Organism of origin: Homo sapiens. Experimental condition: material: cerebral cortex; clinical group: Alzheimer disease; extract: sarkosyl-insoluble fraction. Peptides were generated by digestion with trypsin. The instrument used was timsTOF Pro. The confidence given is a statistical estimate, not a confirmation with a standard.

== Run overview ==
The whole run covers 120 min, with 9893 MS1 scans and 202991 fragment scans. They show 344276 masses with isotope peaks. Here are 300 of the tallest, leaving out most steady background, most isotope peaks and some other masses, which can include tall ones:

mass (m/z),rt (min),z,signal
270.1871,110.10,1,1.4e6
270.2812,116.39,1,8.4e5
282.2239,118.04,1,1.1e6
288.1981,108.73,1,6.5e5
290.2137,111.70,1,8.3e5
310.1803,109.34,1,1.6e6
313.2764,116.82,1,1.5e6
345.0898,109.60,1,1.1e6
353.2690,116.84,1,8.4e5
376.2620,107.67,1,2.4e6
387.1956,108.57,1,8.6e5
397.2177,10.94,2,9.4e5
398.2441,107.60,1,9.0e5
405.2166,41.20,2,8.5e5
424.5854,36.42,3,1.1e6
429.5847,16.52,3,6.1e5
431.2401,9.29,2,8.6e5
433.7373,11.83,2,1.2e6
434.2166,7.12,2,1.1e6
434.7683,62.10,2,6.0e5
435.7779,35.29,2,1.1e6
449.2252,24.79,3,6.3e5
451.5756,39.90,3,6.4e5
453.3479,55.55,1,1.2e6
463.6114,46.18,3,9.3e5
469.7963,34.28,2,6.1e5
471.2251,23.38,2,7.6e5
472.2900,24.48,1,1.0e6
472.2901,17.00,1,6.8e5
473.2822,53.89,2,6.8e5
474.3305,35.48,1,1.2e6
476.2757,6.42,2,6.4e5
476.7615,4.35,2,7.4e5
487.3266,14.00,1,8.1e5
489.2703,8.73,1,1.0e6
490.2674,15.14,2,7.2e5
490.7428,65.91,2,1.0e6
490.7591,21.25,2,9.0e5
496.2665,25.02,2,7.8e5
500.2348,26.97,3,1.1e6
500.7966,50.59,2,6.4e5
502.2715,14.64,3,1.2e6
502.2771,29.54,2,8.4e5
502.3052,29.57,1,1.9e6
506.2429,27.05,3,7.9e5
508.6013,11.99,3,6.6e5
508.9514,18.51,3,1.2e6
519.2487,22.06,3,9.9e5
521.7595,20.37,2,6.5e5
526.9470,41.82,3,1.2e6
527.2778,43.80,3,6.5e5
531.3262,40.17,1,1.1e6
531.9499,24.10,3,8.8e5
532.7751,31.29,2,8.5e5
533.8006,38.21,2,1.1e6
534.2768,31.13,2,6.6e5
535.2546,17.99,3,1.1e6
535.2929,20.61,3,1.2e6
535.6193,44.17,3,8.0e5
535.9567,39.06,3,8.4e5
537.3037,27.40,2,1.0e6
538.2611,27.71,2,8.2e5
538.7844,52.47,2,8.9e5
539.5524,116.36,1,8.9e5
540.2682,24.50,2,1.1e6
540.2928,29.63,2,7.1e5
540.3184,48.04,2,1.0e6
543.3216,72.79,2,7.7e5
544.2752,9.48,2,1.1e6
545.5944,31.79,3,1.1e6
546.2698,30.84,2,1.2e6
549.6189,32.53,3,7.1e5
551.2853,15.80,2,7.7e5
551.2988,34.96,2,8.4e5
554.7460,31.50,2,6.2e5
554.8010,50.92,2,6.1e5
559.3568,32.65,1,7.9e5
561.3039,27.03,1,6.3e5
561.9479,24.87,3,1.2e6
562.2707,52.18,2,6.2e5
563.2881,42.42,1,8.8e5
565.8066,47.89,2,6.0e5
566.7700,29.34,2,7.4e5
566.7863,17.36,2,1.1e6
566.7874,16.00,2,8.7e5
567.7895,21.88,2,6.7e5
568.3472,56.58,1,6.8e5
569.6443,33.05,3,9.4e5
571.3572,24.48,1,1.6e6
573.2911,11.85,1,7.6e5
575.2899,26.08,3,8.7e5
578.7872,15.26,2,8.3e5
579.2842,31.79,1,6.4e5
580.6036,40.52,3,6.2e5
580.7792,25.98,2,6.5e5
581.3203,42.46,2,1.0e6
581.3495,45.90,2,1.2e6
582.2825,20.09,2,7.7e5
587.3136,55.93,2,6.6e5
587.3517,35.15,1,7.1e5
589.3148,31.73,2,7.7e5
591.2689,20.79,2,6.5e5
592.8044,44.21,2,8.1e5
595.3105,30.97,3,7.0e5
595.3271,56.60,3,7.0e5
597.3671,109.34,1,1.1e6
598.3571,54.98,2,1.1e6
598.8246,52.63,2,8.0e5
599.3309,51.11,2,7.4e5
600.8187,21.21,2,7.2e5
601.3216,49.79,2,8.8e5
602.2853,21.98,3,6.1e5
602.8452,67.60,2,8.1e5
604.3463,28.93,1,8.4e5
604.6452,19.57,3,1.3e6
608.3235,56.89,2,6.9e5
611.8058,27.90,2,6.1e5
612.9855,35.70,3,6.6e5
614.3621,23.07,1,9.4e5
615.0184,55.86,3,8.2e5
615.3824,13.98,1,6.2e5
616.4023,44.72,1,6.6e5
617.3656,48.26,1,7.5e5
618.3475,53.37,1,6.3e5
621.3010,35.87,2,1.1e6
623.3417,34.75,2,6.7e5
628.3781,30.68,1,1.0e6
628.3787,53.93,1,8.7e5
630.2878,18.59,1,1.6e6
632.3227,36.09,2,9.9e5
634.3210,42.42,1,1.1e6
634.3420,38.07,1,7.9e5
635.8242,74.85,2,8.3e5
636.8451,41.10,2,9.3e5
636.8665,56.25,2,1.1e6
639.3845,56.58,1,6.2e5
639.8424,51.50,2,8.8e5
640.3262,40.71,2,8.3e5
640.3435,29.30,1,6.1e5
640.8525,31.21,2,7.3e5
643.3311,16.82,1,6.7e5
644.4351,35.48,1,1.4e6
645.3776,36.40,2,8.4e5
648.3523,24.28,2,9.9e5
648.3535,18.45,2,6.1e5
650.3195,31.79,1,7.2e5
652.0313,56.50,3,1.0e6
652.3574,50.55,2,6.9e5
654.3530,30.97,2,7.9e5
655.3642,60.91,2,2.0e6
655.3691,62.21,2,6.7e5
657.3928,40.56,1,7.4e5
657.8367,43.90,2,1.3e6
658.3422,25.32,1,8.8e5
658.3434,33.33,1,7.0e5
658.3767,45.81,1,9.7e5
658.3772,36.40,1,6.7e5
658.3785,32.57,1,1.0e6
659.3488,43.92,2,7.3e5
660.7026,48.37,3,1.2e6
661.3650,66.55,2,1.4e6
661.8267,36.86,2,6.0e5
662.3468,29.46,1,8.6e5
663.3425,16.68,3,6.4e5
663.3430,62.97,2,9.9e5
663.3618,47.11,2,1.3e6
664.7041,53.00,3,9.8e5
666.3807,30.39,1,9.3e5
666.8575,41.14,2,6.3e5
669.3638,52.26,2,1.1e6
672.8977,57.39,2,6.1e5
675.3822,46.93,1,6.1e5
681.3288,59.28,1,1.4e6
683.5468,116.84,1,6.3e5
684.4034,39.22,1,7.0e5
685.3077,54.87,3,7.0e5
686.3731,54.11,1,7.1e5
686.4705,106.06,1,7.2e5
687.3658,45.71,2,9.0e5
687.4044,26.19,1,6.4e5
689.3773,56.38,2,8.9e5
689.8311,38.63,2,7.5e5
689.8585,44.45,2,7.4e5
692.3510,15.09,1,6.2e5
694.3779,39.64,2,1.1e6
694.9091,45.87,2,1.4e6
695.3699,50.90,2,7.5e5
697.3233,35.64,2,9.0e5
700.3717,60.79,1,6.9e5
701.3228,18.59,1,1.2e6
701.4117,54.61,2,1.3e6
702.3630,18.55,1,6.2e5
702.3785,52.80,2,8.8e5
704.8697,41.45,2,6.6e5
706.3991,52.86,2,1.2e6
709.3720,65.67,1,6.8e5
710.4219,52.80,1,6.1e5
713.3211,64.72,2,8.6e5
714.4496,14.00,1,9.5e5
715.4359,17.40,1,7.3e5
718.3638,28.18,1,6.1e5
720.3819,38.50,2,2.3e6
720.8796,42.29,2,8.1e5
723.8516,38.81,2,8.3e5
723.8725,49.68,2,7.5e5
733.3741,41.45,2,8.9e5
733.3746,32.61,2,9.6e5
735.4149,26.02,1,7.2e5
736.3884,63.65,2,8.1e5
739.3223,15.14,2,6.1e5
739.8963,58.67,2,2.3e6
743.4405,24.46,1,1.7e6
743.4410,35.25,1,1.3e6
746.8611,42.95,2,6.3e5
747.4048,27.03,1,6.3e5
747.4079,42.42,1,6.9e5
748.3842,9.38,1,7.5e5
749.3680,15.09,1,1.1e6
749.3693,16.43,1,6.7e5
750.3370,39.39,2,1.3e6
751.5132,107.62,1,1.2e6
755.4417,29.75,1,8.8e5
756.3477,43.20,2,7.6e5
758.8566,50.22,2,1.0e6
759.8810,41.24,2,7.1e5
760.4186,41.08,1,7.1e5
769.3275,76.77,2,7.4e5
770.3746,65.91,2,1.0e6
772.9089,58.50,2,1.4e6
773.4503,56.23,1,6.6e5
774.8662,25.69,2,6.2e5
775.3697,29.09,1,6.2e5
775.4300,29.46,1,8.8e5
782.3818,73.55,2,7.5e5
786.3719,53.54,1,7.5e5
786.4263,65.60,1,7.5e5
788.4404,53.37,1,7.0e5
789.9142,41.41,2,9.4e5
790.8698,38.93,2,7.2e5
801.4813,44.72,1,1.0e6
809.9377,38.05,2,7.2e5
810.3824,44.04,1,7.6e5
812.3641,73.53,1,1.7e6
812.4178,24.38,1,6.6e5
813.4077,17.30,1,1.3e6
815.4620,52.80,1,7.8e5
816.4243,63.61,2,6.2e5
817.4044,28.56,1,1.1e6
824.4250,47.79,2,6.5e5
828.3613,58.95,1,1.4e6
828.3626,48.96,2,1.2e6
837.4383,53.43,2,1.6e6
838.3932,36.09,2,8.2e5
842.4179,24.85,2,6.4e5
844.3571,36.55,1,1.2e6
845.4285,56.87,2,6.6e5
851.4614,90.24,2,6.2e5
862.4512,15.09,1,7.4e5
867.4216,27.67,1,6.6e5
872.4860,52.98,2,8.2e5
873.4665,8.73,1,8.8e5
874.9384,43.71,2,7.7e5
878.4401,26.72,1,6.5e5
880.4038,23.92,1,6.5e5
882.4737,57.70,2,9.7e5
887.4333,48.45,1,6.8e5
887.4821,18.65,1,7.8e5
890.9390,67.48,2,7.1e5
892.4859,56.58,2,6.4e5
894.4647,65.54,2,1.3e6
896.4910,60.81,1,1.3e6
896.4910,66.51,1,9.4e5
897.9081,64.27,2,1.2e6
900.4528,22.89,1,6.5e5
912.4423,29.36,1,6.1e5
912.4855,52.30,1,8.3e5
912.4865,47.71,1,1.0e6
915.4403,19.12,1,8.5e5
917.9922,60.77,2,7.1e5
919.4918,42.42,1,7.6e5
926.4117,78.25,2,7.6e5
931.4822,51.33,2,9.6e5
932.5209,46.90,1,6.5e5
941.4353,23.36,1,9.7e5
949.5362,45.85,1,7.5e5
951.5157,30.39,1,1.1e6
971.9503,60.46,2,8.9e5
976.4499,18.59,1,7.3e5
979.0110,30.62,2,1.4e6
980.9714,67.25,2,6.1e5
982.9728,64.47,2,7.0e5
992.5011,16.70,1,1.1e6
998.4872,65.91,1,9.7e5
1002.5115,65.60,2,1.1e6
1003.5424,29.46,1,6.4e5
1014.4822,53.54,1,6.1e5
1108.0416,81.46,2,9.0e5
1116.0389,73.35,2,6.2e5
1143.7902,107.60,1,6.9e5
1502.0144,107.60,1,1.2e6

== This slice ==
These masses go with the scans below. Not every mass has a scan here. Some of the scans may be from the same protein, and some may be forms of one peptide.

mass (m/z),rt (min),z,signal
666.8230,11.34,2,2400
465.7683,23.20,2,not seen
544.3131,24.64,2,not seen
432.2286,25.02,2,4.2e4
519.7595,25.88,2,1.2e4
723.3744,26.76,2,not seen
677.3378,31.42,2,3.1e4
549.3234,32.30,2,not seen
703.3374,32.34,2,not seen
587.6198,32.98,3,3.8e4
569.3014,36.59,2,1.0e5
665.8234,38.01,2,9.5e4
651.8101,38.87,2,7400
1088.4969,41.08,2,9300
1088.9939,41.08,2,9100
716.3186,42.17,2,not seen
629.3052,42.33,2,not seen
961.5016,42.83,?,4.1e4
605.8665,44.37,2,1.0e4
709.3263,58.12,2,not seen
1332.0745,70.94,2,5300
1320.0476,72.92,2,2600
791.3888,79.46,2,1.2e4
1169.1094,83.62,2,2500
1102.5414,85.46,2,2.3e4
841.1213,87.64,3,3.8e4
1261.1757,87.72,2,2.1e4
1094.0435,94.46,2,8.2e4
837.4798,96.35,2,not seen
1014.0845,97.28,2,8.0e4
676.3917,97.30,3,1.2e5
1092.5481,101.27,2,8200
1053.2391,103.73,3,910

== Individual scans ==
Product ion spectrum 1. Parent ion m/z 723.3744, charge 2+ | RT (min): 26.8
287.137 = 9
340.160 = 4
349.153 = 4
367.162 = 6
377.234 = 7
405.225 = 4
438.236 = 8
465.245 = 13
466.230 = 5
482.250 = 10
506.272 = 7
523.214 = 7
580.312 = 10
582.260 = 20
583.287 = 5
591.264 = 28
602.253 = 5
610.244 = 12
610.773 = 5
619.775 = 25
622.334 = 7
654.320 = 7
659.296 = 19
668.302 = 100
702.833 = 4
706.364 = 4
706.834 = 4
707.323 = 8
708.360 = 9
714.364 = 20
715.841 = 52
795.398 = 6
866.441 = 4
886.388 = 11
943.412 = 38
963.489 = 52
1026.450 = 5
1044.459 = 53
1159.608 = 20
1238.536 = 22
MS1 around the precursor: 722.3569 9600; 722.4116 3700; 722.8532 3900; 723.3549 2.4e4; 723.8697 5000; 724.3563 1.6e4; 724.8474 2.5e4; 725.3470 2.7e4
Ranking:
#1 QGTPVPASGQAAAYK, probability 90%
Interpreted peaks:
| m/z | ion |
|---|---|
| 287.14 | b3 |
| 367.16 | b4-NH3 |
| 465.25 | b5-H2O |
| 466.23 | b5-NH3 |
| 482.25 | y10++ |
| 580.31 | b6 |
| 708.36 | y7 |
| 714.36 | precursor-H2O++ |
| 795.40 | b9 |
| 866.44 | y9 |
| 963.49 | y10 |
| 1159.61 | y12 |

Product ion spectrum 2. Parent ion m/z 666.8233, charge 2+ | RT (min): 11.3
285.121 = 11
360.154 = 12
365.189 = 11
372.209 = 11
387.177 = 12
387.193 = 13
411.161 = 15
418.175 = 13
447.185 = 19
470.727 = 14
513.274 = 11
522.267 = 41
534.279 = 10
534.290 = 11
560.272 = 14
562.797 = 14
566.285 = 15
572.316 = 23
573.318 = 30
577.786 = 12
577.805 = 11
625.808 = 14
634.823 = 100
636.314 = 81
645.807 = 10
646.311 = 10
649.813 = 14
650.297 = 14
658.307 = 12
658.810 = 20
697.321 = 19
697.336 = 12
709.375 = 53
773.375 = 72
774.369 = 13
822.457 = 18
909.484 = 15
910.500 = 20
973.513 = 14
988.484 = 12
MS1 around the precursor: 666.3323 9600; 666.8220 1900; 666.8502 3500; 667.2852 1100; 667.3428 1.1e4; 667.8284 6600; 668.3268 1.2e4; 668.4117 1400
Ranking:
#1 GGSSASLHNSLM[Oxidation]R, probability 99%
Interpreted peaks:
| m/z | ion |
|---|---|
| 360.15 | b5 |
| 387.19 | y6++ |
| 447.19 | b6 |
| 522.27 | y4 |
| 560.27 | b7 |
| 566.29 | y10++ |
| 572.32 | y5-CH4SO |
| 634.82 | precursor-CH4SO++ |
| 636.31 | y5 |
| 658.31 | precursor-NH3++ |
| 697.32 | b8 |
| 709.38 | y6-CH4SO |
| 773.38 | y6 |
| 822.46 | y7-CH4SO |

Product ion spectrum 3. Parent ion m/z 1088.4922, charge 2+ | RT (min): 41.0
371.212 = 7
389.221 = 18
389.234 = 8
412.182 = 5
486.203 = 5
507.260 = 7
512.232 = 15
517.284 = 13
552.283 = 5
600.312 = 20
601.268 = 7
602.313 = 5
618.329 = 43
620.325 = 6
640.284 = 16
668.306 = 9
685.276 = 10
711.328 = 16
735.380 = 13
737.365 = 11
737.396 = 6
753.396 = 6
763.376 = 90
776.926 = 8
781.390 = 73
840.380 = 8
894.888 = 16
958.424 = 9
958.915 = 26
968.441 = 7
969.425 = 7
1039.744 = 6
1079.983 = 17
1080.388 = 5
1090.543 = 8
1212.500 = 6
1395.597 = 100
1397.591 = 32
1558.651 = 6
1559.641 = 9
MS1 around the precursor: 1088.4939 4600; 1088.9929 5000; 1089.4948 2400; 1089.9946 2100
Ranking:
#1 FIQQTYPSGGEEQAQYC[Propionamide]R, probability 99%
Interpreted peaks:
| m/z | ion |
|---|---|
| 371.21 | b3-H2O |
| 389.22 | b3 |
| 512.23 | y3 |
| 517.28 | b4 |
| 600.31 | b5-H2O |
| 618.33 | b5 |
| 640.28 | y4 |
| 711.33 | y5 |
| 753.40 | a6 |
| 763.38 | b6-H2O |
| 781.39 | b6 |
| 958.42 | y16++ |
| 968.44 | y7 |
| 1079.98 | precursor-NH3++ |
| 1395.60 | y12 |
| 1558.65 | y13 |

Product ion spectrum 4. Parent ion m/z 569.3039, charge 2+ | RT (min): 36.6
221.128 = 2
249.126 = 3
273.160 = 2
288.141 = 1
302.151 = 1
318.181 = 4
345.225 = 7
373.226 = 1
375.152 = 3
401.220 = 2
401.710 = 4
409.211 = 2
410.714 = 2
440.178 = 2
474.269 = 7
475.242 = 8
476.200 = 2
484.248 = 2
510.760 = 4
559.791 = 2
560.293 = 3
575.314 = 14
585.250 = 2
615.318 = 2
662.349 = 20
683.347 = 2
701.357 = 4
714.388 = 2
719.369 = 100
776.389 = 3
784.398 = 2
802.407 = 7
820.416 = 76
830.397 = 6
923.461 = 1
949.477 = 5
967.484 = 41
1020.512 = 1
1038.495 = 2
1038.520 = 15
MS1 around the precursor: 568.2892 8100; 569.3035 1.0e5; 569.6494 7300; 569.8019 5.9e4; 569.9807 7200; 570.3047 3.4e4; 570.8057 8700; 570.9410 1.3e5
Ranking:
#1 VAFTGSTEIGR, probability 99%
Interpreted peaks:
| m/z | ion |
|---|---|
| 221.13 | internal FT-CO |
| 249.13 | internal FT |
| 318.18 | b3 |
| 345.23 | y3 |
| 375.15 | internal GSTE |
| 401.22 | b4-H2O |
| 401.71 | y8-H2O++ |
| 410.71 | y8++ |
| 474.27 | y4 |
| 475.24 | y9-H2O++ |
| 484.25 | y9++ |
| 510.76 | y10-H2O++ |
| 560.29 | precursor-H2O++ |
| 575.31 | y5 |
| 662.35 | y6 |
| 701.36 | y7-H2O |
| 719.37 | y7 |
| 802.41 | y8-H2O |
| 820.42 | y8 |
| 949.48 | y9-H2O |
| 967.48 | y9 |
| 1020.51 | y10-H2O |
| 1038.52 | y10 |

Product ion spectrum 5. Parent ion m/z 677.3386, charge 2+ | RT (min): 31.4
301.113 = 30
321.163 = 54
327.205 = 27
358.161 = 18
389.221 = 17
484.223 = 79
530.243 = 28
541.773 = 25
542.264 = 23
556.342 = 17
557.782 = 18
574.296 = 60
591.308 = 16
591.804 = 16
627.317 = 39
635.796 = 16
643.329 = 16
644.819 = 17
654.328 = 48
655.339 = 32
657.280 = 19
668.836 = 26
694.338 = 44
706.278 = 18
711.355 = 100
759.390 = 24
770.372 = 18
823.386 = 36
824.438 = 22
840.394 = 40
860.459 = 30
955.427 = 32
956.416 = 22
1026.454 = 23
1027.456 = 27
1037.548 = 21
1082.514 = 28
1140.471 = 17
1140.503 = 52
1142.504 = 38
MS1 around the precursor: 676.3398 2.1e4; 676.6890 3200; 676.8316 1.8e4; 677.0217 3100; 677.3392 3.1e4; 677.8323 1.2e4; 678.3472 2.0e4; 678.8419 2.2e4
Ranking:
#1 TAVEEIHNAVDR, probability 99%
Interpreted peaks:
| m/z | ion |
|---|---|
| 358.16 | internal VEE |
| 389.22 | y3 |
| 530.24 | b5 |
| 541.77 | y9++ |
| 574.30 | y5 |
| 591.31 | y10++ |
| 591.80 | y10++ isotope |
| 643.33 | b6 |
| 668.84 | precursor-NH3++ |
| 694.34 | y6-NH3 |
| 711.36 | y6 |
| 824.44 | y7 |
| 1082.51 | y9 |

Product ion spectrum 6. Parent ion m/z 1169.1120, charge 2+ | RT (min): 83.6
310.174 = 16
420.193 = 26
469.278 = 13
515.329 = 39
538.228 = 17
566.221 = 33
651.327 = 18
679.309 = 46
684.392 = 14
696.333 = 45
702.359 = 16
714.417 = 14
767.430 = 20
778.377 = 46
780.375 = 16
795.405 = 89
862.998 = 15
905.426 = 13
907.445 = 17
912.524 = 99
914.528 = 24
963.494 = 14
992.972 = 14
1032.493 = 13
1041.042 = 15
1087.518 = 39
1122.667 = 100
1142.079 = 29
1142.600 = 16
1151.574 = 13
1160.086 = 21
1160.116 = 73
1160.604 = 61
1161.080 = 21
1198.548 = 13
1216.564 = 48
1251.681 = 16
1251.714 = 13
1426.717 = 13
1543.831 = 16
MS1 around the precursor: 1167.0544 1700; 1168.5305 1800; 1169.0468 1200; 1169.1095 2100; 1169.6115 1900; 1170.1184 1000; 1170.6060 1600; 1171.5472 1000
Ranking:
#1 QQYYLVYQEPIPTAQLVQR, probability 99%
Interpreted peaks:
| m/z | ion |
|---|---|
| 420.19 | b3 |
| 469.28 | internal QLVQ |
| 515.33 | y4 |
| 566.22 | b4-NH3 |
| 679.31 | b5-NH3 |
| 696.33 | b5 |
| 714.42 | y6 |
| 778.38 | b6-NH3 |
| 795.41 | b6 |
| 912.52 | y8 |
| 1041.04 | y17++ |
| 1122.67 | y10 |
| 1160.12 | precursor-H2O++ |
| 1160.60 | precursor-NH3++ |
| 1198.55 | b9-NH3 |
| 1251.71 | y11 |

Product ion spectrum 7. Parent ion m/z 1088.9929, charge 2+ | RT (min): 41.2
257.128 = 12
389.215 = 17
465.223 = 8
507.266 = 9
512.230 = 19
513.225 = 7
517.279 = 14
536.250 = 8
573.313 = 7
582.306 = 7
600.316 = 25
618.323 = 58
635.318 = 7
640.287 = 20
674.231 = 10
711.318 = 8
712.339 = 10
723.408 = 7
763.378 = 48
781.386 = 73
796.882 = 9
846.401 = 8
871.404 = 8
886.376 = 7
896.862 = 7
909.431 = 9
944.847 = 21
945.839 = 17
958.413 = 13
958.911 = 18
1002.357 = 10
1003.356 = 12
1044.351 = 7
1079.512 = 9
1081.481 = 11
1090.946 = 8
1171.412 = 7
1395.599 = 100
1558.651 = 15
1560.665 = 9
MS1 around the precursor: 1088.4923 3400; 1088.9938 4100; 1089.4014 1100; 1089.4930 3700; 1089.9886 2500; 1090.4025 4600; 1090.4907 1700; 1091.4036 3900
Ranking:
#1 FIQQTYPSGGEEQAQYC[Propionamide]R picked at isotope +1, probability 90%
Interpreted peaks:
| m/z | ion |
|---|---|
| 389.22 | b3 |
| 512.23 | y3 |
| 517.28 | b4 |
| 600.32 | b5-H2O |
| 618.32 | b5 |
| 640.29 | y4 |
| 711.32 | y5 |
| 763.38 | b6-H2O |
| 781.39 | b6 |
| 958.41 | y16++ |
| 958.91 | y16++ isotope |
| 1079.51 | b10 |
| 1395.60 | y12 |
| 1558.65 | y13 |

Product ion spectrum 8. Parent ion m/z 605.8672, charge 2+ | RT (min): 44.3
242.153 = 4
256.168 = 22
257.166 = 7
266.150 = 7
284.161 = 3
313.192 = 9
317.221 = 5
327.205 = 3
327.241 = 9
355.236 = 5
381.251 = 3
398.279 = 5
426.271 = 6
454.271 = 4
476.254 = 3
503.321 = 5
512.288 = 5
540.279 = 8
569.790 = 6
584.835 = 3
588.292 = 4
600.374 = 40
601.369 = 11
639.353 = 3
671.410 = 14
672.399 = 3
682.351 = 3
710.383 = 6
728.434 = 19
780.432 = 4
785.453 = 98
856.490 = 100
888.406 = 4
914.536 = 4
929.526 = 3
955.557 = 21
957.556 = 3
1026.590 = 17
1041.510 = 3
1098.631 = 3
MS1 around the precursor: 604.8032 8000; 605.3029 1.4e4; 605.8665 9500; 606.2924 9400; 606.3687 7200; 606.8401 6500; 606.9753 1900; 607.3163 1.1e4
Ranking:
#1 LAAVAGGAPSVGIK, probability 99%
Interpreted peaks:
| m/z | ion |
|---|---|
| 242.15 | internal AAV |
| 256.17 | b3 |
| 266.15 | internal PSV-H2O |
| 284.16 | internal PSV |
| 317.22 | y3 |
| 327.21 | y7-H2O++ |
| 327.24 | a4 |
| 355.24 | b4 |
| 398.28 | y4-H2O |
| 426.27 | b5 |
| 454.27 | internal PSVGI |
| 503.32 | y5 |
| 600.37 | y6 |
| 671.41 | y7 |
| 728.43 | y8 |
| 785.45 | y9 |
| 856.49 | y10 |
| 955.56 | y11 |
| 1026.59 | y12 |

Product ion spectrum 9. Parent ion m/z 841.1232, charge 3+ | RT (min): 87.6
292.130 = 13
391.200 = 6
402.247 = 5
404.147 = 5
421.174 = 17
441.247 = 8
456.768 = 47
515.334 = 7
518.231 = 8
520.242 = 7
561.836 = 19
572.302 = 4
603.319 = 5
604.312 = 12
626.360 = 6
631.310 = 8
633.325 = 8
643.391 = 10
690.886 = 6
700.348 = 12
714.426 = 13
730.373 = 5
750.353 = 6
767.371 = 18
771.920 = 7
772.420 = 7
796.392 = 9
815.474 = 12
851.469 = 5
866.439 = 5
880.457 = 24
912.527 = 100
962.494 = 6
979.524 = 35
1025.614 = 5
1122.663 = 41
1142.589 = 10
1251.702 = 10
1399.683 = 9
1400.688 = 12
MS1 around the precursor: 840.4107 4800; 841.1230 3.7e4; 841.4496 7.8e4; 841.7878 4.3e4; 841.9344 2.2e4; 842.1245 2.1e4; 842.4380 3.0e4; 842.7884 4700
Compared with scan 6, this peptide measures about 184.14 Da heavier. The peaks in common include that scan's y4, y6, y8, y10 and y11. Shifted by that mass: scan 6's b5 to 880.46 (b7 here), b6 to 979.52 (b8 here).
Ranking:
#1 LAQQYYLVYQEPIPTAQLVQR, probability 99%
Interpreted peaks:
| m/z | ion |
|---|---|
| 292.13 | internal QY |
| 391.20 | internal VYQ |
| 402.25 | y3 |
| 421.17 | internal YQE |
| 441.25 | b4 |
| 456.77 | y8++ |
| 515.33 | y4 |
| 520.24 | internal VYQE |
| 561.84 | y10++ |
| 604.31 | b5 |
| 626.36 | y11++ |
| 643.39 | y5 |
| 714.43 | y6 |
| 750.35 | b6-NH3 |
| 767.37 | b6 |
| 771.92 | y13++ |
| 772.42 | y13++ isotope |
| 815.47 | y7 |
| 880.46 | b7 |
| 912.53 | y8 |
| 962.49 | b8-NH3 |
| 979.52 | b8 |
| 1025.61 | y9 |
| 1122.66 | y10 |
| 1142.59 | b9 |
| 1251.70 | y11 |
| 1399.68 | b11 |
| 1400.69 | b11 isotope |

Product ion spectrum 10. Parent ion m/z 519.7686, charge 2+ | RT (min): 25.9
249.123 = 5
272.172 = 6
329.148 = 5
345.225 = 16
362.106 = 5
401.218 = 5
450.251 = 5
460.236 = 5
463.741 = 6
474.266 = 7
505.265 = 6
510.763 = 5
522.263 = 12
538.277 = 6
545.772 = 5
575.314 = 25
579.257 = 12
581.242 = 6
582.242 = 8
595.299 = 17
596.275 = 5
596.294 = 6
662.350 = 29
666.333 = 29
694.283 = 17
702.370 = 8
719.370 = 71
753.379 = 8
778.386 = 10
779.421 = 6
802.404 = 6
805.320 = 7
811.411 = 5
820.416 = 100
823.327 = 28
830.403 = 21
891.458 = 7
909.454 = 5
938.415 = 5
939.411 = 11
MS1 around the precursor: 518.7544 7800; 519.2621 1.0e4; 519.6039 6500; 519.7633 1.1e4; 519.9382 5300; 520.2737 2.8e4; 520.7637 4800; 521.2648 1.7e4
Compared with scan 4, this peptide measures about 99.07 Da lighter. Recurring here: scan 4's y3, y4, y5, y6, y7 and y8.
Ranking:
#1 AFTGSTEIGR, probability 99%
Interpreted peaks:
| m/z | ion |
|---|---|
| 249.12 | internal FT |
| 345.23 | y3 |
| 474.27 | y4 |
| 510.76 | precursor-H2O++ |
| 575.31 | y5 |
| 662.35 | y6 |
| 719.37 | y7 |
| 802.40 | y8-H2O |
| 820.42 | y8 |

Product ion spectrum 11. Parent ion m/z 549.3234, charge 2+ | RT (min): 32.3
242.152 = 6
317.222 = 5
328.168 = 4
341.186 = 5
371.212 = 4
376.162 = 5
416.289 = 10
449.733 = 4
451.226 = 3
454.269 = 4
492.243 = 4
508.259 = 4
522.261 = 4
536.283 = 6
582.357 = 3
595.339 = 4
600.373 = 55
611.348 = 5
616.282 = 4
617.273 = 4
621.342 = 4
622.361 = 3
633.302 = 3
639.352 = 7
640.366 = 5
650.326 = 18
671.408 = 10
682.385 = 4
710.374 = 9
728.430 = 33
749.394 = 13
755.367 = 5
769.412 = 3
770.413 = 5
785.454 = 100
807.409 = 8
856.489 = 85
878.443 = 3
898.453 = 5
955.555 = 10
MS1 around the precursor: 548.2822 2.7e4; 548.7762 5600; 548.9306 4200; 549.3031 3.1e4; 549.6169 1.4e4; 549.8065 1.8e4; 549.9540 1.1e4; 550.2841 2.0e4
Compared with scan 8, this peptide measures about 113.09 Da lighter. Shared peaks include that scan's y3, y6, y7, y8, y9, y10 and y11. Shifted by that mass: that scan's b4 to 242.15 (b3 here).
Ranking:
#1 AAVAGGAPSVGIK, probability 99%
Interpreted peaks:
| m/z | ion |
|---|---|
| 242.15 | b3 |
| 317.22 | y3 |
| 416.29 | y4 |
| 454.27 | internal PSVGI |
| 582.36 | y6-H2O |
| 600.37 | y6 |
| 671.41 | y7 |
| 728.43 | y8 |
| 785.45 | y9 |
| 856.49 | y10 |
| 955.56 | y11 |

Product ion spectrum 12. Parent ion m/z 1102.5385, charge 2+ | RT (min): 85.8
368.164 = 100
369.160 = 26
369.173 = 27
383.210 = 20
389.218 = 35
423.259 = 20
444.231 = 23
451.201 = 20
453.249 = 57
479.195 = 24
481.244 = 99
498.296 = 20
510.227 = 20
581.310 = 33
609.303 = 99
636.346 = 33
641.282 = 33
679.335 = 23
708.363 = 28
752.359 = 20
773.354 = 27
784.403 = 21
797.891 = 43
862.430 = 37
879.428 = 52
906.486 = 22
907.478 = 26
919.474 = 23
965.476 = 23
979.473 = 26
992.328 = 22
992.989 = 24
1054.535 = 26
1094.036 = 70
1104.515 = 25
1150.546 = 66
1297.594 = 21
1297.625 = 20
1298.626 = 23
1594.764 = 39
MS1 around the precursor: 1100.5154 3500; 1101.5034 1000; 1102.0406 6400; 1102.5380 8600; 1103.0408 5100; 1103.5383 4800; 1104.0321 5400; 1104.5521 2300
Ranking:
#1 GYFIQPTVFGDVQDGM[Oxidation]TIAK picked at isotope +1, probability 80%
#2 GYFIQ[Deamidated]PTVFGDVQDGM[Oxidation]TIAK, probability 10%
Either deamidation, or the instrument picked a heavier isotope.
Interpreted peaks (top candidate):
| m/z | ion |
|---|---|
| 368.16 | b3 |
| 389.22 | internal FIQ |
| 453.25 | a4 |
| 481.24 | b4 |
| 581.31 | a5 |
| 609.30 | b5 |
| 636.35 | y6 |
| 797.89 | y15++ |
| 879.43 | y8 |
| 906.49 | b8 |
| 1150.55 | y11 |
| 1297.59 | y12 |
| 1594.76 | y15 |

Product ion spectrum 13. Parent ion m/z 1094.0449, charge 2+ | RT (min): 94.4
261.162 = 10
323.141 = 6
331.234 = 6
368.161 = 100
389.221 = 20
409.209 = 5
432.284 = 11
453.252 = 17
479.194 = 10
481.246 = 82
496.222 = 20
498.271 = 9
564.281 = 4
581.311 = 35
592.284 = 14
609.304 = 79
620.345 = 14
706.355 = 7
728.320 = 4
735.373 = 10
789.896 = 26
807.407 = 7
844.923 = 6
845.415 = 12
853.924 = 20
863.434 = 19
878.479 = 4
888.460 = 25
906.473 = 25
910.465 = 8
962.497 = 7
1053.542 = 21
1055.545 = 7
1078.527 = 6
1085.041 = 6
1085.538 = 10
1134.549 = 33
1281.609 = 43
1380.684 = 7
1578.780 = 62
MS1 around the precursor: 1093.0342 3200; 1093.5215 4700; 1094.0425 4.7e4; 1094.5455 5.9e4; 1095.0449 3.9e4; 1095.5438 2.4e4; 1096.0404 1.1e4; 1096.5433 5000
Ranking:
#1 GYFIQPTVFGDVQDGMTIAK, probability 99%
Interpreted peaks:
| m/z | ion |
|---|---|
| 261.16 | internal FI |
| 331.23 | y3 |
| 368.16 | b3 |
| 389.22 | internal FIQ |
| 432.28 | y4 |
| 453.25 | a4 |
| 481.25 | b4 |
| 581.31 | a5 |
| 609.30 | b5 |
| 620.35 | y6 |
| 706.36 | b6 |
| 735.37 | y7 |
| 789.90 | y15++ |
| 807.41 | b7 |
| 844.92 | y16-H2O++ |
| 845.42 | y8-H2O |
| 853.92 | y16++ |
| 863.43 | y8 |
| 878.48 | a8 |
| 888.46 | b8-H2O |
| 906.47 | b8 |
| 910.47 | y17++ |
| 962.50 | y9 |
| 1053.54 | b9 |
| 1085.04 | precursor-H2O++ |
| 1085.54 | precursor-NH3++ |
| 1134.55 | y11 |
| 1281.61 | y12 |
| 1380.68 | y13 |
| 1578.78 | y15 |

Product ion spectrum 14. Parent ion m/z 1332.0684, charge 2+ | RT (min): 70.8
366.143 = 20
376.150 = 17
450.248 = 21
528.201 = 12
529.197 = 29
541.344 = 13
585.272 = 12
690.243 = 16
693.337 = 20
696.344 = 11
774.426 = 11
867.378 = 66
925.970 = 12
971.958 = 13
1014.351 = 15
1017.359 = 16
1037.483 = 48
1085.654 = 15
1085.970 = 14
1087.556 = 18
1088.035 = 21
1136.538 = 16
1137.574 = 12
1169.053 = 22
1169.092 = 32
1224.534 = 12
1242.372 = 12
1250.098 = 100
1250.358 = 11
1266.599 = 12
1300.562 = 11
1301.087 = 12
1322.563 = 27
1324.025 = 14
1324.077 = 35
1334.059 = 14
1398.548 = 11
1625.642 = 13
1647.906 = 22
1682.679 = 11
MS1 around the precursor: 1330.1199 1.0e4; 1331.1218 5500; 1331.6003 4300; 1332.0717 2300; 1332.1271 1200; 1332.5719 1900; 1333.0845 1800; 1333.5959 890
Ranking:
#1 ESFEGQM[Oxidation]TEDN[Deamidated]IEVGIC[Propionamide]NEAGFR, probability 55%
#2 ESFEGQ[Deamidated]M[Oxidation]TEDNIEVGIC[Propionamide]NEAGFR, probability 15%
The fragments leave the site open.
Interpreted peaks (top candidate):
| m/z | ion |
|---|---|
| 450.25 | y4 |
| 693.34 | y6 |
| 867.38 | y7 |
| 1037.48 | y9 |
| 1085.97 | y19++ |
| 1136.54 | y10 |
| 1398.55 | b12 |

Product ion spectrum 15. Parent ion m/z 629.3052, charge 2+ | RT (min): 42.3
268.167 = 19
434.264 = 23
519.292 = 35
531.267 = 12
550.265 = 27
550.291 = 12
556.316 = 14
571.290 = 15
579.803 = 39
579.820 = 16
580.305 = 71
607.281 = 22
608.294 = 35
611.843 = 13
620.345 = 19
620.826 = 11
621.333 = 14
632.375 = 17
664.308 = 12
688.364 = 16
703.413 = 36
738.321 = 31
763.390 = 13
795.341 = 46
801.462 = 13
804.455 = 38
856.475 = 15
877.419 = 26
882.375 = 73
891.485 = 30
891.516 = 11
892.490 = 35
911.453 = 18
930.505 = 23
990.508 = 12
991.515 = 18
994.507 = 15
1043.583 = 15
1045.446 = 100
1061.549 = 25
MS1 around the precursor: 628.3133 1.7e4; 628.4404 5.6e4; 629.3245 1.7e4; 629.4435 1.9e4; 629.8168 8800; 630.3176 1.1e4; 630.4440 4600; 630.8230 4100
Ranking:
#1 LVYSGMGPDYR, probability 99%
Interpreted peaks:
| m/z | ion |
|---|---|
| 550.27 | y4 |
| 607.28 | y5 |
| 738.32 | y6 |
| 795.34 | y7 |
| 882.38 | y8 |
| 1045.45 | y9 |

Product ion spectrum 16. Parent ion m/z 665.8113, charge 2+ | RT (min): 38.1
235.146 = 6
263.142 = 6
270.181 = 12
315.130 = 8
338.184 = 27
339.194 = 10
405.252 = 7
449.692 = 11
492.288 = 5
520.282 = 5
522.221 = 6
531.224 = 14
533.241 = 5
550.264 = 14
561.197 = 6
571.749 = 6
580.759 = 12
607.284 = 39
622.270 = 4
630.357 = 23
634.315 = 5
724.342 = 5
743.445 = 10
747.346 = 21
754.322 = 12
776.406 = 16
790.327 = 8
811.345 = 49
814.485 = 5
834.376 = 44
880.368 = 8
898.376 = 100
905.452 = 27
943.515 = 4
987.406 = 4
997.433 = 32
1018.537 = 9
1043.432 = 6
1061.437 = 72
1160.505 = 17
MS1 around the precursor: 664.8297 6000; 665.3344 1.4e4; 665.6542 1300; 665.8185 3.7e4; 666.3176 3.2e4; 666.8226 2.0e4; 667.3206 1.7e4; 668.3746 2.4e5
Against scan 15, this peptide measures about 73.01 Da heavier. The peaks in common include that scan's y4 and y5. Shifted by that mass: scan 15's y6 to 811.35 (y7 here).
Ranking:
#1 GLVYSGM[Oxidation]GPDYR, probability 99%
Interpreted peaks:
| m/z | ion |
|---|---|
| 235.15 | internal VY-CO |
| 263.14 | internal VY |
| 270.18 | b3 |
| 338.18 | y2 |
| 449.69 | y8++ |
| 520.28 | b5 |
| 522.22 | y9-H2O++ |
| 531.22 | y9++ |
| 533.24 | y4-NH3 |
| 550.26 | y4 |
| 571.75 | y10-H2O++ |
| 580.76 | y10++ |
| 607.28 | y5 |
| 724.34 | b7 |
| 747.35 | y7-CH4SO |
| 754.32 | y6 |
| 811.35 | y7 |
| 834.38 | y8-CH4SO |
| 880.37 | y8-H2O |
| 898.38 | y8 |
| 1043.43 | y9-H2O |
| 1061.44 | y9 |
| 1160.51 | y10 |

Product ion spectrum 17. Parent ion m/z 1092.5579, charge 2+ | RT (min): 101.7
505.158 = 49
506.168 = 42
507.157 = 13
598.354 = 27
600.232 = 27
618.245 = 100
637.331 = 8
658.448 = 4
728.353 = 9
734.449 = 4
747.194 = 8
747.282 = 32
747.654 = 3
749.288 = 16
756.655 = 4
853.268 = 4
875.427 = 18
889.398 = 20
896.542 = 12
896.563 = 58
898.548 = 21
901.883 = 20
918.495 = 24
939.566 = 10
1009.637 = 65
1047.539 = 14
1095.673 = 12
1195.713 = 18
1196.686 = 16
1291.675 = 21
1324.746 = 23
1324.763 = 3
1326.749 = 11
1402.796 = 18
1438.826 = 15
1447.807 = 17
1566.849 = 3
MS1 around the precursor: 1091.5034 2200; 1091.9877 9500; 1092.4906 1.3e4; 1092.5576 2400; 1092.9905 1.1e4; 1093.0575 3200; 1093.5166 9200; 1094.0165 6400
Ranking:
#1 YN[Ammonia-loss]EDLELEDAIHTAILTLK, probability 35%
Interpreted peaks:
| m/z | ion |
|---|---|
| 505.16 | b4 |
| 598.35 | y11++ |
| 600.23 | b5-H2O |
| 618.25 | b5 |
| 658.45 | y6 |
| 747.28 | b6 |
| 896.56 | y8 |
| 1009.64 | y9 |
| 1195.71 | y11 |
| 1324.75 | y12 |
| 1566.85 | y14 |

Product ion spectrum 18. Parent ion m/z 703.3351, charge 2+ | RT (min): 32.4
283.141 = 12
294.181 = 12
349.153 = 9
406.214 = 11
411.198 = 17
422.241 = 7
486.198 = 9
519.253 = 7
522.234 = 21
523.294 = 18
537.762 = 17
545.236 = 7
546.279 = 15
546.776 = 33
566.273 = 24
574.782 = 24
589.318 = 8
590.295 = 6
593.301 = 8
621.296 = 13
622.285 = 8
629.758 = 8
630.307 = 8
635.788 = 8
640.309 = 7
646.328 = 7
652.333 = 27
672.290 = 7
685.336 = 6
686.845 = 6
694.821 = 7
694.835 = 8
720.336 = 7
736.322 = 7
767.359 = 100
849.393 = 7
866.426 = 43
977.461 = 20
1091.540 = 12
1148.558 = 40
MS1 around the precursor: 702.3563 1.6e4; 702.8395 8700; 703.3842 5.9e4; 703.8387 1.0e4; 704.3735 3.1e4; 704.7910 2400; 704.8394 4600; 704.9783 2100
Ranking:
#1 EQGPQVDETQFK, probability 99%
Interpreted peaks:
| m/z | ion |
|---|---|
| 283.14 | internal QGP |
| 294.18 | y2 |
| 411.20 | internal QGPQ |
| 422.24 | y3 |
| 522.23 | b5-H2O |
| 523.29 | y4 |
| 537.76 | y9-NH3++ |
| 546.28 | y9++ |
| 566.27 | y10-NH3++ |
| 574.78 | y10++ |
| 621.30 | b6-H2O |
| 622.29 | b6-NH3 |
| 630.31 | y11-NH3++ |
| 652.33 | y5 |
| 694.82 | precursor-NH3++ |
| 736.32 | b7-H2O |
| 767.36 | y6 |
| 849.39 | y7-NH3 |
| 866.43 | y7 |
| 977.46 | y8-NH3 |
| 1091.54 | y9 |
| 1148.56 | y10 |

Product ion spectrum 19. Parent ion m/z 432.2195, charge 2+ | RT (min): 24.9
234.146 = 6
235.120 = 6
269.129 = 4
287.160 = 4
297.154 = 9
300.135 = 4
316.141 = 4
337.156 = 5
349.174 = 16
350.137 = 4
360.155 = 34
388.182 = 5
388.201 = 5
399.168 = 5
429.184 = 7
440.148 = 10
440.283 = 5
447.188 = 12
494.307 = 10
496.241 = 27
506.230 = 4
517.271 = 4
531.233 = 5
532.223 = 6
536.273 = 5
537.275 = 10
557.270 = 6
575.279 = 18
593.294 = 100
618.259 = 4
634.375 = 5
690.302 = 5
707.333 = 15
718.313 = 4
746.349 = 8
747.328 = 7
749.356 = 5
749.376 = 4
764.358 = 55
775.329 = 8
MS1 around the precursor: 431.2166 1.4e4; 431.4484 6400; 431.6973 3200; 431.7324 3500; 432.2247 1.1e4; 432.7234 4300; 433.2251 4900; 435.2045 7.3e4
Ranking:
#1 VGNPFDSK, probability 99%
Interpreted peaks:
| m/z | ion |
|---|---|
| 234.15 | y2 |
| 297.15 | y5++ |
| 349.17 | y3 |
| 350.14 | internal FDS |
| 360.16 | internal PFD |
| 447.19 | internal PFDS |
| 496.24 | y4 |
| 575.28 | y5-H2O |
| 593.29 | y5 |
| 707.33 | y6 |
| 746.35 | y7-H2O |
| 747.33 | y7-NH3 |
| 764.36 | y7 |

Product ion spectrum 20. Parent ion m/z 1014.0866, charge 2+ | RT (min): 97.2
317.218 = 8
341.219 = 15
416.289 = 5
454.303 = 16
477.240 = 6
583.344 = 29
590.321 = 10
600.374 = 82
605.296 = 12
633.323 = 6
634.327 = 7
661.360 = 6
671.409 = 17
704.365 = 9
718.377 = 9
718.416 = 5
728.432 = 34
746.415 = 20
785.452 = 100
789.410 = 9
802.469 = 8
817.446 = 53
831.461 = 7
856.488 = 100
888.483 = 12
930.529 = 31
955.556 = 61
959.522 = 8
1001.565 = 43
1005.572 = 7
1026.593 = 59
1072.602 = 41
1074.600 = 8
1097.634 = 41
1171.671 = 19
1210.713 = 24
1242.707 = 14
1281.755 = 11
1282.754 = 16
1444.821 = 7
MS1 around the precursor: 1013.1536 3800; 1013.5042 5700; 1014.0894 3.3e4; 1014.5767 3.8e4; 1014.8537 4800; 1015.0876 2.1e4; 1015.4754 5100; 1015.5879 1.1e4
Relative to scan 8, the neutral mass is about 816.44 Da heavier. The peaks in common include scan 8's y3, y6, y7, y8, y9, y10, y11 and y12. Moved by the same mass: that scan's b3 to 1072.60 (b10 here), b4 to 1171.67 (b11 here), b5 to 1242.71 (b12 here).
Ranking:
#1 LVQIEYALAAVAGGAPSVGIK, probability 99%
Interpreted peaks:
| m/z | ion |
|---|---|
| 317.22 | y3 |
| 341.22 | b3 |
| 416.29 | y4 |
| 454.30 | b4 |
| 583.34 | b5 |
| 600.37 | y6 |
| 671.41 | y7 |
| 718.42 | a6 |
| 728.43 | y8 |
| 746.42 | b6 |
| 785.45 | y9 |
| 817.45 | b7 |
| 856.49 | y10 |
| 930.53 | b8 |
| 955.56 | y11 |
| 1001.57 | b9 |
| 1005.57 | precursor-NH3++ |
| 1026.59 | y12 |
| 1072.60 | b10 |
| 1097.63 | y13 |
| 1171.67 | b11 |
| 1210.71 | y14 |
| 1242.71 | b12 |
| 1281.76 | y15 |
| 1282.75 | y15 isotope |
| 1444.82 | y16 |

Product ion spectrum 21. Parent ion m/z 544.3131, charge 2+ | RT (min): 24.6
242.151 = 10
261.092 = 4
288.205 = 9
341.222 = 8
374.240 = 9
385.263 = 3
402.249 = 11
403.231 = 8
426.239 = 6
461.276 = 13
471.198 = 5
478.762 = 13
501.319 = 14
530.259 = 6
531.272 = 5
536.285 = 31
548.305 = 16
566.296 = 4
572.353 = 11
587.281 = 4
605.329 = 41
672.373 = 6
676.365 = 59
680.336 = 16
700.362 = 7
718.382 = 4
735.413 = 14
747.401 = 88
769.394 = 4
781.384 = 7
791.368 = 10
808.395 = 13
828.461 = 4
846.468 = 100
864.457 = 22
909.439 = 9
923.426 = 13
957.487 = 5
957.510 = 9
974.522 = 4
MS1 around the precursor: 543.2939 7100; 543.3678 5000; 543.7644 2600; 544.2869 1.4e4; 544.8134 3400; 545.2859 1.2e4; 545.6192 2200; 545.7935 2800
Ranking:
#1 IQVAAGSSNLK, probability 99%
Interpreted peaks:
| m/z | ion |
|---|---|
| 242.15 | b2 |
| 341.22 | b3 |
| 374.24 | y3 |
| 461.28 | y4 |
| 478.76 | y10-H2O++ |
| 531.27 | y5-NH3 |
| 548.31 | y5 |
| 605.33 | y6 |
| 676.37 | y7 |
| 747.40 | y8 |
| 828.46 | y9-H2O |
| 846.47 | y9 |
| 957.51 | y10-NH3 |
| 974.52 | y10 |

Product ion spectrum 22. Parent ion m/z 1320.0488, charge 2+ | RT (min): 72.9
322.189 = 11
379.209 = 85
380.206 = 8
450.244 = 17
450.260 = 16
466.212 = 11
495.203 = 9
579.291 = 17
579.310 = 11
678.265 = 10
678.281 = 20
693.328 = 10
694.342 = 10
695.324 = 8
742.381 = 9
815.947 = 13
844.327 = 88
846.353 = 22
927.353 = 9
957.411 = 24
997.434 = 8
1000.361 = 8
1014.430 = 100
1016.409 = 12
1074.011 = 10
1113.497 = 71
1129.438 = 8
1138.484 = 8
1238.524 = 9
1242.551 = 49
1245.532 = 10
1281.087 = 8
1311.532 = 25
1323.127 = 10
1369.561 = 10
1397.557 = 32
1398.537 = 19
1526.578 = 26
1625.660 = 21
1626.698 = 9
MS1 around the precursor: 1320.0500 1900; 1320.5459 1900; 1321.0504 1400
Ranking:
#1 ESFEGQM[Oxidation]TEDNIEVGIC[Trioxidation]NEAGFR, probability 90%
Interpreted peaks:
| m/z | ion |
|---|---|
| 322.19 | y2 |
| 379.21 | y3 |
| 450.24 | y4 |
| 579.29 | y5 |
| 678.27 | b6 |
| 693.33 | y6 |
| 844.33 | y7 |
| 957.41 | y8 |
| 1014.43 | y9 |
| 1113.50 | y10 |
| 1138.48 | y20++ |
| 1242.55 | y11 |
| 1311.53 | precursor-NH3++ |
| 1369.56 | a12 |
| 1397.56 | b12 |
| 1526.58 | b13 |
| 1625.66 | b14 |

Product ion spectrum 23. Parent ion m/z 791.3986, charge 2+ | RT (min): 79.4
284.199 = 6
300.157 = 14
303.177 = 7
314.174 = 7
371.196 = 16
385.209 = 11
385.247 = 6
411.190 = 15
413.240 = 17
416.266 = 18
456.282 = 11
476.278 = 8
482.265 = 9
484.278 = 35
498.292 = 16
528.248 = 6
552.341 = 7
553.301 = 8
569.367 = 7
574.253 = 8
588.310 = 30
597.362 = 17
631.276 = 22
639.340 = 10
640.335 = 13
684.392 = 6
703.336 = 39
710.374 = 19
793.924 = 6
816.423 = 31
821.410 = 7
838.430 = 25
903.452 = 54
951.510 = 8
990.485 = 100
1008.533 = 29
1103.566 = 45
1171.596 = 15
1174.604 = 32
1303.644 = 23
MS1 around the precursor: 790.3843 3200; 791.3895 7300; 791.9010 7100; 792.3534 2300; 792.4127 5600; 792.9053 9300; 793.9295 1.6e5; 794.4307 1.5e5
Ranking:
#1 ELGE[Dehydrated]YGLQAYTEVK, probability 75%
#2 E[Dehydrated]LGEYGLQAYTEVK, probability 10%
The fragments leave the site open.
Interpreted peaks (top candidate):
| m/z | ion |
|---|---|
| 300.16 | b3 |
| 411.19 | b4 |
| 476.28 | y4 |
| 574.25 | b5 |
| 631.28 | b6 |
| 639.34 | y5 |
| 710.37 | y6 |
| 821.41 | y7-NH3 |
| 838.43 | y7 |
| 951.51 | y8 |
| 1008.53 | y9 |
| 1171.60 | y10 |

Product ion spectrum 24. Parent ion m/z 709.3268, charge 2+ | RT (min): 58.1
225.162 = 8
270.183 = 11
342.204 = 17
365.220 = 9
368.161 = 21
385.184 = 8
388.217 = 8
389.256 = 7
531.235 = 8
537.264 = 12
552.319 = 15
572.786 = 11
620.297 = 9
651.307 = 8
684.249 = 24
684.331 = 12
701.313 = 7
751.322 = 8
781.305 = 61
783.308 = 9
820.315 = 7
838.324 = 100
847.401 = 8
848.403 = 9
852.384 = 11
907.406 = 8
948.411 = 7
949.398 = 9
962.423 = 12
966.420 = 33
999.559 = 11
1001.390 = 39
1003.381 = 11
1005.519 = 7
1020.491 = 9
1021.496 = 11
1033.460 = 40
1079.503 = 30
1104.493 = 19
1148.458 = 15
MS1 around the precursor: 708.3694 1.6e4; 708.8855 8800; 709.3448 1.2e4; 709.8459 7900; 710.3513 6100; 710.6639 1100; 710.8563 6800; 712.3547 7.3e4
Ranking:
#1 ANQAADYFGDAFK, probability 99%
Interpreted peaks:
| m/z | ion |
|---|---|
| 365.22 | y3 |
| 368.16 | b4-NH3 |
| 385.18 | b4 |
| 537.26 | y5 |
| 684.33 | y6 |
| 847.40 | y7 |
| 848.40 | y7 isotope |
| 962.42 | y8 |
| 1033.46 | y9 |
| 1104.49 | y10 |

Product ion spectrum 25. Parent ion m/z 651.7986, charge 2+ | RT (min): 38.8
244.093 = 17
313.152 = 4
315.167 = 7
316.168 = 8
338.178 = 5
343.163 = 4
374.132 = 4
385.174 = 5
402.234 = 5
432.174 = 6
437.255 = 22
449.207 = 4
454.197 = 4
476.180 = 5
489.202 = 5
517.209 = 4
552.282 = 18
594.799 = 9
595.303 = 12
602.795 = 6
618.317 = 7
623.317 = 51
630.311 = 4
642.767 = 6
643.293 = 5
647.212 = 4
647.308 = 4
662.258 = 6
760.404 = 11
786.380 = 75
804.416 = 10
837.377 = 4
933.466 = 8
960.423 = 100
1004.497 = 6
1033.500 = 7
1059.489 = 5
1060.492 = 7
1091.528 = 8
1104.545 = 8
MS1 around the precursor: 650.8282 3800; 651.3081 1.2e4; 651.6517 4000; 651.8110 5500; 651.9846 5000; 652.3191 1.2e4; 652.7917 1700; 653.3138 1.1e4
Ranking:
#1 AGDVC[Propionamide]YADVYR, probability 99%
Interpreted peaks:
| m/z | ion |
|---|---|
| 244.09 | b3 |
| 315.17 | a4 |
| 338.18 | y2 |
| 343.16 | b4 |
| 385.17 | y6-NH3++ |
| 437.26 | y3 |
| 449.21 | internal YADV |
| 517.21 | b5 |
| 552.28 | y4 |
| 623.32 | y5 |
| 662.26 | b6-H2O |
| 786.38 | y6 |
| 960.42 | y7 |
| 1059.49 | y8 |

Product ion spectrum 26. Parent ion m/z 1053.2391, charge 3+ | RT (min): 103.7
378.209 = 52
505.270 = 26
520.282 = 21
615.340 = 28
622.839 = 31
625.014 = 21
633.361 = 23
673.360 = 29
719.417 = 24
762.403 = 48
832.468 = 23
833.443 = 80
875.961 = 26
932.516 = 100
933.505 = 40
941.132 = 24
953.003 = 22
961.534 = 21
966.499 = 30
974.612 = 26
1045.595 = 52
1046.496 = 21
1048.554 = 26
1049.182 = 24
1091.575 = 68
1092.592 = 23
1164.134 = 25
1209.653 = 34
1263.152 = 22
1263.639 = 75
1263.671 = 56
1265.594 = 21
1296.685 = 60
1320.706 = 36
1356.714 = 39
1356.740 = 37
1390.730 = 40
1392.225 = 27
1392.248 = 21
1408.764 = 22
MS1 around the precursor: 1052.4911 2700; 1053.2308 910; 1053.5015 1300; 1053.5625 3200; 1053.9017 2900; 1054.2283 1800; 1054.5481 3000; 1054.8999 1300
Ranking:
#1 TYLAALETLDNGKPYVISYLVDLDMVLK, probability 90%
Interpreted peaks:
| m/z | ion |
|---|---|
| 378.21 | b3 |
| 520.28 | b5 |
| 615.34 | b6-H2O |
| 633.36 | b6 |
| 762.40 | b7 |
| 833.44 | y7 |
| 875.96 | y15-NH3++ |
| 932.52 | y8 |
| 966.50 | b18-H2O++ |
| 1045.60 | y9 |
| 1091.58 | b10 |
| 1263.15 | y22++ |
| 1390.73 | b13 |
| 1408.76 | y12 |

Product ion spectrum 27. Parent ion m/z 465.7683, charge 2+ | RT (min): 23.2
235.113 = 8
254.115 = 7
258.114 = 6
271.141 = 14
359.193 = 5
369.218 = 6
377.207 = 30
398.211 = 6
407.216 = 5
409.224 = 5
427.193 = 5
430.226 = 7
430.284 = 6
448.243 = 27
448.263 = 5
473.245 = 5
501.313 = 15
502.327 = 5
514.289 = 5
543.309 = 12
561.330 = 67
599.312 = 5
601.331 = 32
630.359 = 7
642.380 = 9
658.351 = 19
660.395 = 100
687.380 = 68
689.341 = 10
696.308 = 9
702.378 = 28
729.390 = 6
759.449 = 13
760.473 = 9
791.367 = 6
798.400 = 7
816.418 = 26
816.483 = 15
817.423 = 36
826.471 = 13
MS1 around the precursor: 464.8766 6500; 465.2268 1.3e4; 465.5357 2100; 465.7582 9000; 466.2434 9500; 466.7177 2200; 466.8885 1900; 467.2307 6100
Ranking:
#1 NGVVLATEK, probability 99%
Interpreted peaks:
| m/z | ion |
|---|---|
| 254.12 | b3-NH3 |
| 271.14 | b3 |
| 359.19 | y3-H2O |
| 377.21 | y3 |
| 430.23 | y4-H2O |
| 448.24 | y4 |
| 543.31 | y5-H2O |
| 561.33 | y5 |
| 642.38 | y6-H2O |
| 660.40 | y6 |
| 759.45 | y7 |
| 816.48 | y8 |

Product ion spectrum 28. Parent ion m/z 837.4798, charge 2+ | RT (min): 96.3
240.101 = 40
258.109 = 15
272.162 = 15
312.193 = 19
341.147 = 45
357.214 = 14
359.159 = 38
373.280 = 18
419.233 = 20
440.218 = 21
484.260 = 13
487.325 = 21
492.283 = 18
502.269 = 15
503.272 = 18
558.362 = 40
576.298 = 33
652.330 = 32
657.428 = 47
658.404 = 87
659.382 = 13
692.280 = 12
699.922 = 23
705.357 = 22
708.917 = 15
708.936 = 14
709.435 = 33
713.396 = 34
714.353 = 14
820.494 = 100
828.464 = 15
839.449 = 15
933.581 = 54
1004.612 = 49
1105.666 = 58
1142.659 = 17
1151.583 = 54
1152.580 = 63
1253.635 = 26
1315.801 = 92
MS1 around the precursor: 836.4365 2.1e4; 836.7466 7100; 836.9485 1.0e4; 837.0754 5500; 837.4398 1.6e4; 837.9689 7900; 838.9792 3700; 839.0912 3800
Ranking:
#1 EQTPLTALYVANLIK, probability 99%
Interpreted peaks:
| m/z | ion |
|---|---|
| 240.10 | b2-H2O |
| 258.11 | b2 |
| 312.19 | internal TPL |
| 341.15 | b3-H2O |
| 359.16 | b3 |
| 373.28 | y3 |
| 487.33 | y4 |
| 558.36 | y5 |
| 652.33 | b6-H2O |
| 657.43 | y6 |
| 658.40 | y12++ |
| 659.38 | internal PLTALY |
| 699.92 | y13-H2O++ |
| 708.94 | y13++ |
| 820.49 | y7 |
| 933.58 | y8 |
| 1004.61 | y9 |
| 1105.67 | y10 |
| 1315.80 | y12 |

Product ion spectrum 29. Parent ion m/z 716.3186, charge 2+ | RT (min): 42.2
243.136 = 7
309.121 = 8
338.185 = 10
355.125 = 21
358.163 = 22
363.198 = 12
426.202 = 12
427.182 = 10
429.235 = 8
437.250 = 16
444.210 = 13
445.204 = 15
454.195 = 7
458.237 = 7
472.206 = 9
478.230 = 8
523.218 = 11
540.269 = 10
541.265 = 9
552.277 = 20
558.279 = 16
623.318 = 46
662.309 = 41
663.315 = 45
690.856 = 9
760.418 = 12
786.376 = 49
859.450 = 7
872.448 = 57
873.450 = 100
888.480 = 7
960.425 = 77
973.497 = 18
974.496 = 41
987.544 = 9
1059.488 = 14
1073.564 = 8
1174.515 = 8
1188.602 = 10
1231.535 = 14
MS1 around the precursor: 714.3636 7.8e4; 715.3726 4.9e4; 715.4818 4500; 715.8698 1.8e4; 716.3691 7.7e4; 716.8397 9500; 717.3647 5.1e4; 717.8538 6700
Against scan 25, the neutral mass is about 129.04 Da heavier. The peaks in common include that scan's y2, y3, y4, y5, y6, y7 and y8. Moved by the same mass: scan 25's b4 to 472.21 (b5 here).
Ranking:
#1 EAGDVC[Propionamide]YADVYR, probability 99%
Interpreted peaks:
| m/z | ion |
|---|---|
| 338.19 | y2 |
| 355.13 | b4-H2O |
| 437.25 | y3 |
| 444.21 | a5 |
| 454.20 | b5-H2O |
| 472.21 | b5 |
| 552.28 | y4 |
| 623.32 | y5 |
| 786.38 | y6 |
| 960.43 | y7 |
| 1059.49 | y8 |
| 1174.52 | y9 |
| 1231.54 | y10 |
Likely interfering peptide: IEDVTPIPSDSTR (2+, m/z 715.37): b3 358.16, y3 363.20, b5 558.28, y6 662.31, y8 872.45, y9 973.50

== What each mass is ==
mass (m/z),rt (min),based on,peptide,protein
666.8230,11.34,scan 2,GGSSASLHNSLM[Oxidation]R,SLC24A2
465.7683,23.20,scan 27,NGVVLATEK,PSMA2
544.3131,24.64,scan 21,IQVAAGSSNLK,ALDH2
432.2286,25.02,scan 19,VGNPFDSK,ALDH2
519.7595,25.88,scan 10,AFTGSTEIGR,ALDH2
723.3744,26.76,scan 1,QGTPVPASGQAAAYK,CACNA1E
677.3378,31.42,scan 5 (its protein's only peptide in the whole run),TAVEEIHNAVDR,VPS9D1 (rests on one peptide)
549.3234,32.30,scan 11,AAVAGGAPSVGIK,PSMA2
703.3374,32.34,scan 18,EQGPQVDETQFK,ALDH2
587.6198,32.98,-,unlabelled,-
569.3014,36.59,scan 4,VAFTGSTEIGR,ALDH2
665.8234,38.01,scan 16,GLVYSGM[Oxidation]GPDYR,PSMA2
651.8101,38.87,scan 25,AGDVC[Propionamide]YADVYR,SRSF1
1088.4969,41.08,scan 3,FIQQTYPSGGEEQAQYC[Propionamide]R,PDCD6IP
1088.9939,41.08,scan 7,FIQQTYPSGGEEQAQYC[Propionamide]R picked at isotope +1,PDCD6IP
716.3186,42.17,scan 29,EAGDVC[Propionamide]YADVYR,SRSF1
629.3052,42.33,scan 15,LVYSGMGPDYR,PSMA2
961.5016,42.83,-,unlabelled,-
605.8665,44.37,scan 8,LAAVAGGAPSVGIK,PSMA2
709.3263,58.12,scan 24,ANQAADYFGDAFK,PDCD6IP
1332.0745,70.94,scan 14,ESFEGQM[Oxidation]TEDN[Deamidated]IEVGIC[Propionamide]NEAGFR (uncertain),"PSMA2, if the peptide is right"
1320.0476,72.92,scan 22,ESFEGQM[Oxidation]TEDNIEVGIC[Trioxidation]NEAGFR,PSMA2
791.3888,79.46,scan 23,ELGE[Dehydrated]YGLQAYTEVK (site uncertain),ALDH2
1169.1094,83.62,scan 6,QQYYLVYQEPIPTAQLVQR,PSMA2
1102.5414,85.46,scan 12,GYFIQPTVFGDVQDGM[Oxidation]TIAK picked at isotope +1 (uncertain),ALDH2
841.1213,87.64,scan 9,LAQQYYLVYQEPIPTAQLVQR,PSMA2
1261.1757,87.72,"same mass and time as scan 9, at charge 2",LAQQYYLVYQEPIPTAQLVQR,PSMA2
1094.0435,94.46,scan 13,GYFIQPTVFGDVQDGMTIAK,ALDH2
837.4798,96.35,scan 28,EQTPLTALYVANLIK,ALDH2
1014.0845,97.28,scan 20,LVQIEYALAAVAGGAPSVGIK,PSMA2
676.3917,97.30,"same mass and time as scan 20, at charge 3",LVQIEYALAAVAGGAPSVGIK,PSMA2
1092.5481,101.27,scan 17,YN[Ammonia-loss]EDLELEDAIHTAILTLK (only a guess),"PSMA2, if the peptide is right"
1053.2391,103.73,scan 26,TYLAALETLDNGKPYVISYLVDLDMVLK,ALDH2

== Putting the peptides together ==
- Scans 3, 7 and 24: 2 peptides of Programmed cell death 6-interacting protein (PDCD6IP, Q8WUM4). These scans cover residues 24-41 and 217-229 of its 868 residues.
- Scans 4, 10, 12, 13, 18, 19, 21, 23, 26 and 28: 9 peptides of Aldehyde dehydrogenase, mitochondrial (ALDH2, P05091). These scans cover residues 117-144, 212-226, 258-268, 270-280, 348-355, 357-368, 395-414 and 493-506 of its 517 residues.
- Scans 6, 8, 9, 11, 15, 16, 20, 22 and 27: 9 peptides of Proteasome subunit alpha type-2 (PSMA2, P25787). These scans cover residues 19-39, 42-50, 73-84, 93-113 and 197-219 of its 234 residues. Scans 14 and 17 may belong here too.
- Scans 25 and 29: 2 peptides of Serine/arginine-rich splicing factor 1 (SRSF1, Q07955). These scans cover residues 143-154 of its 248 residues.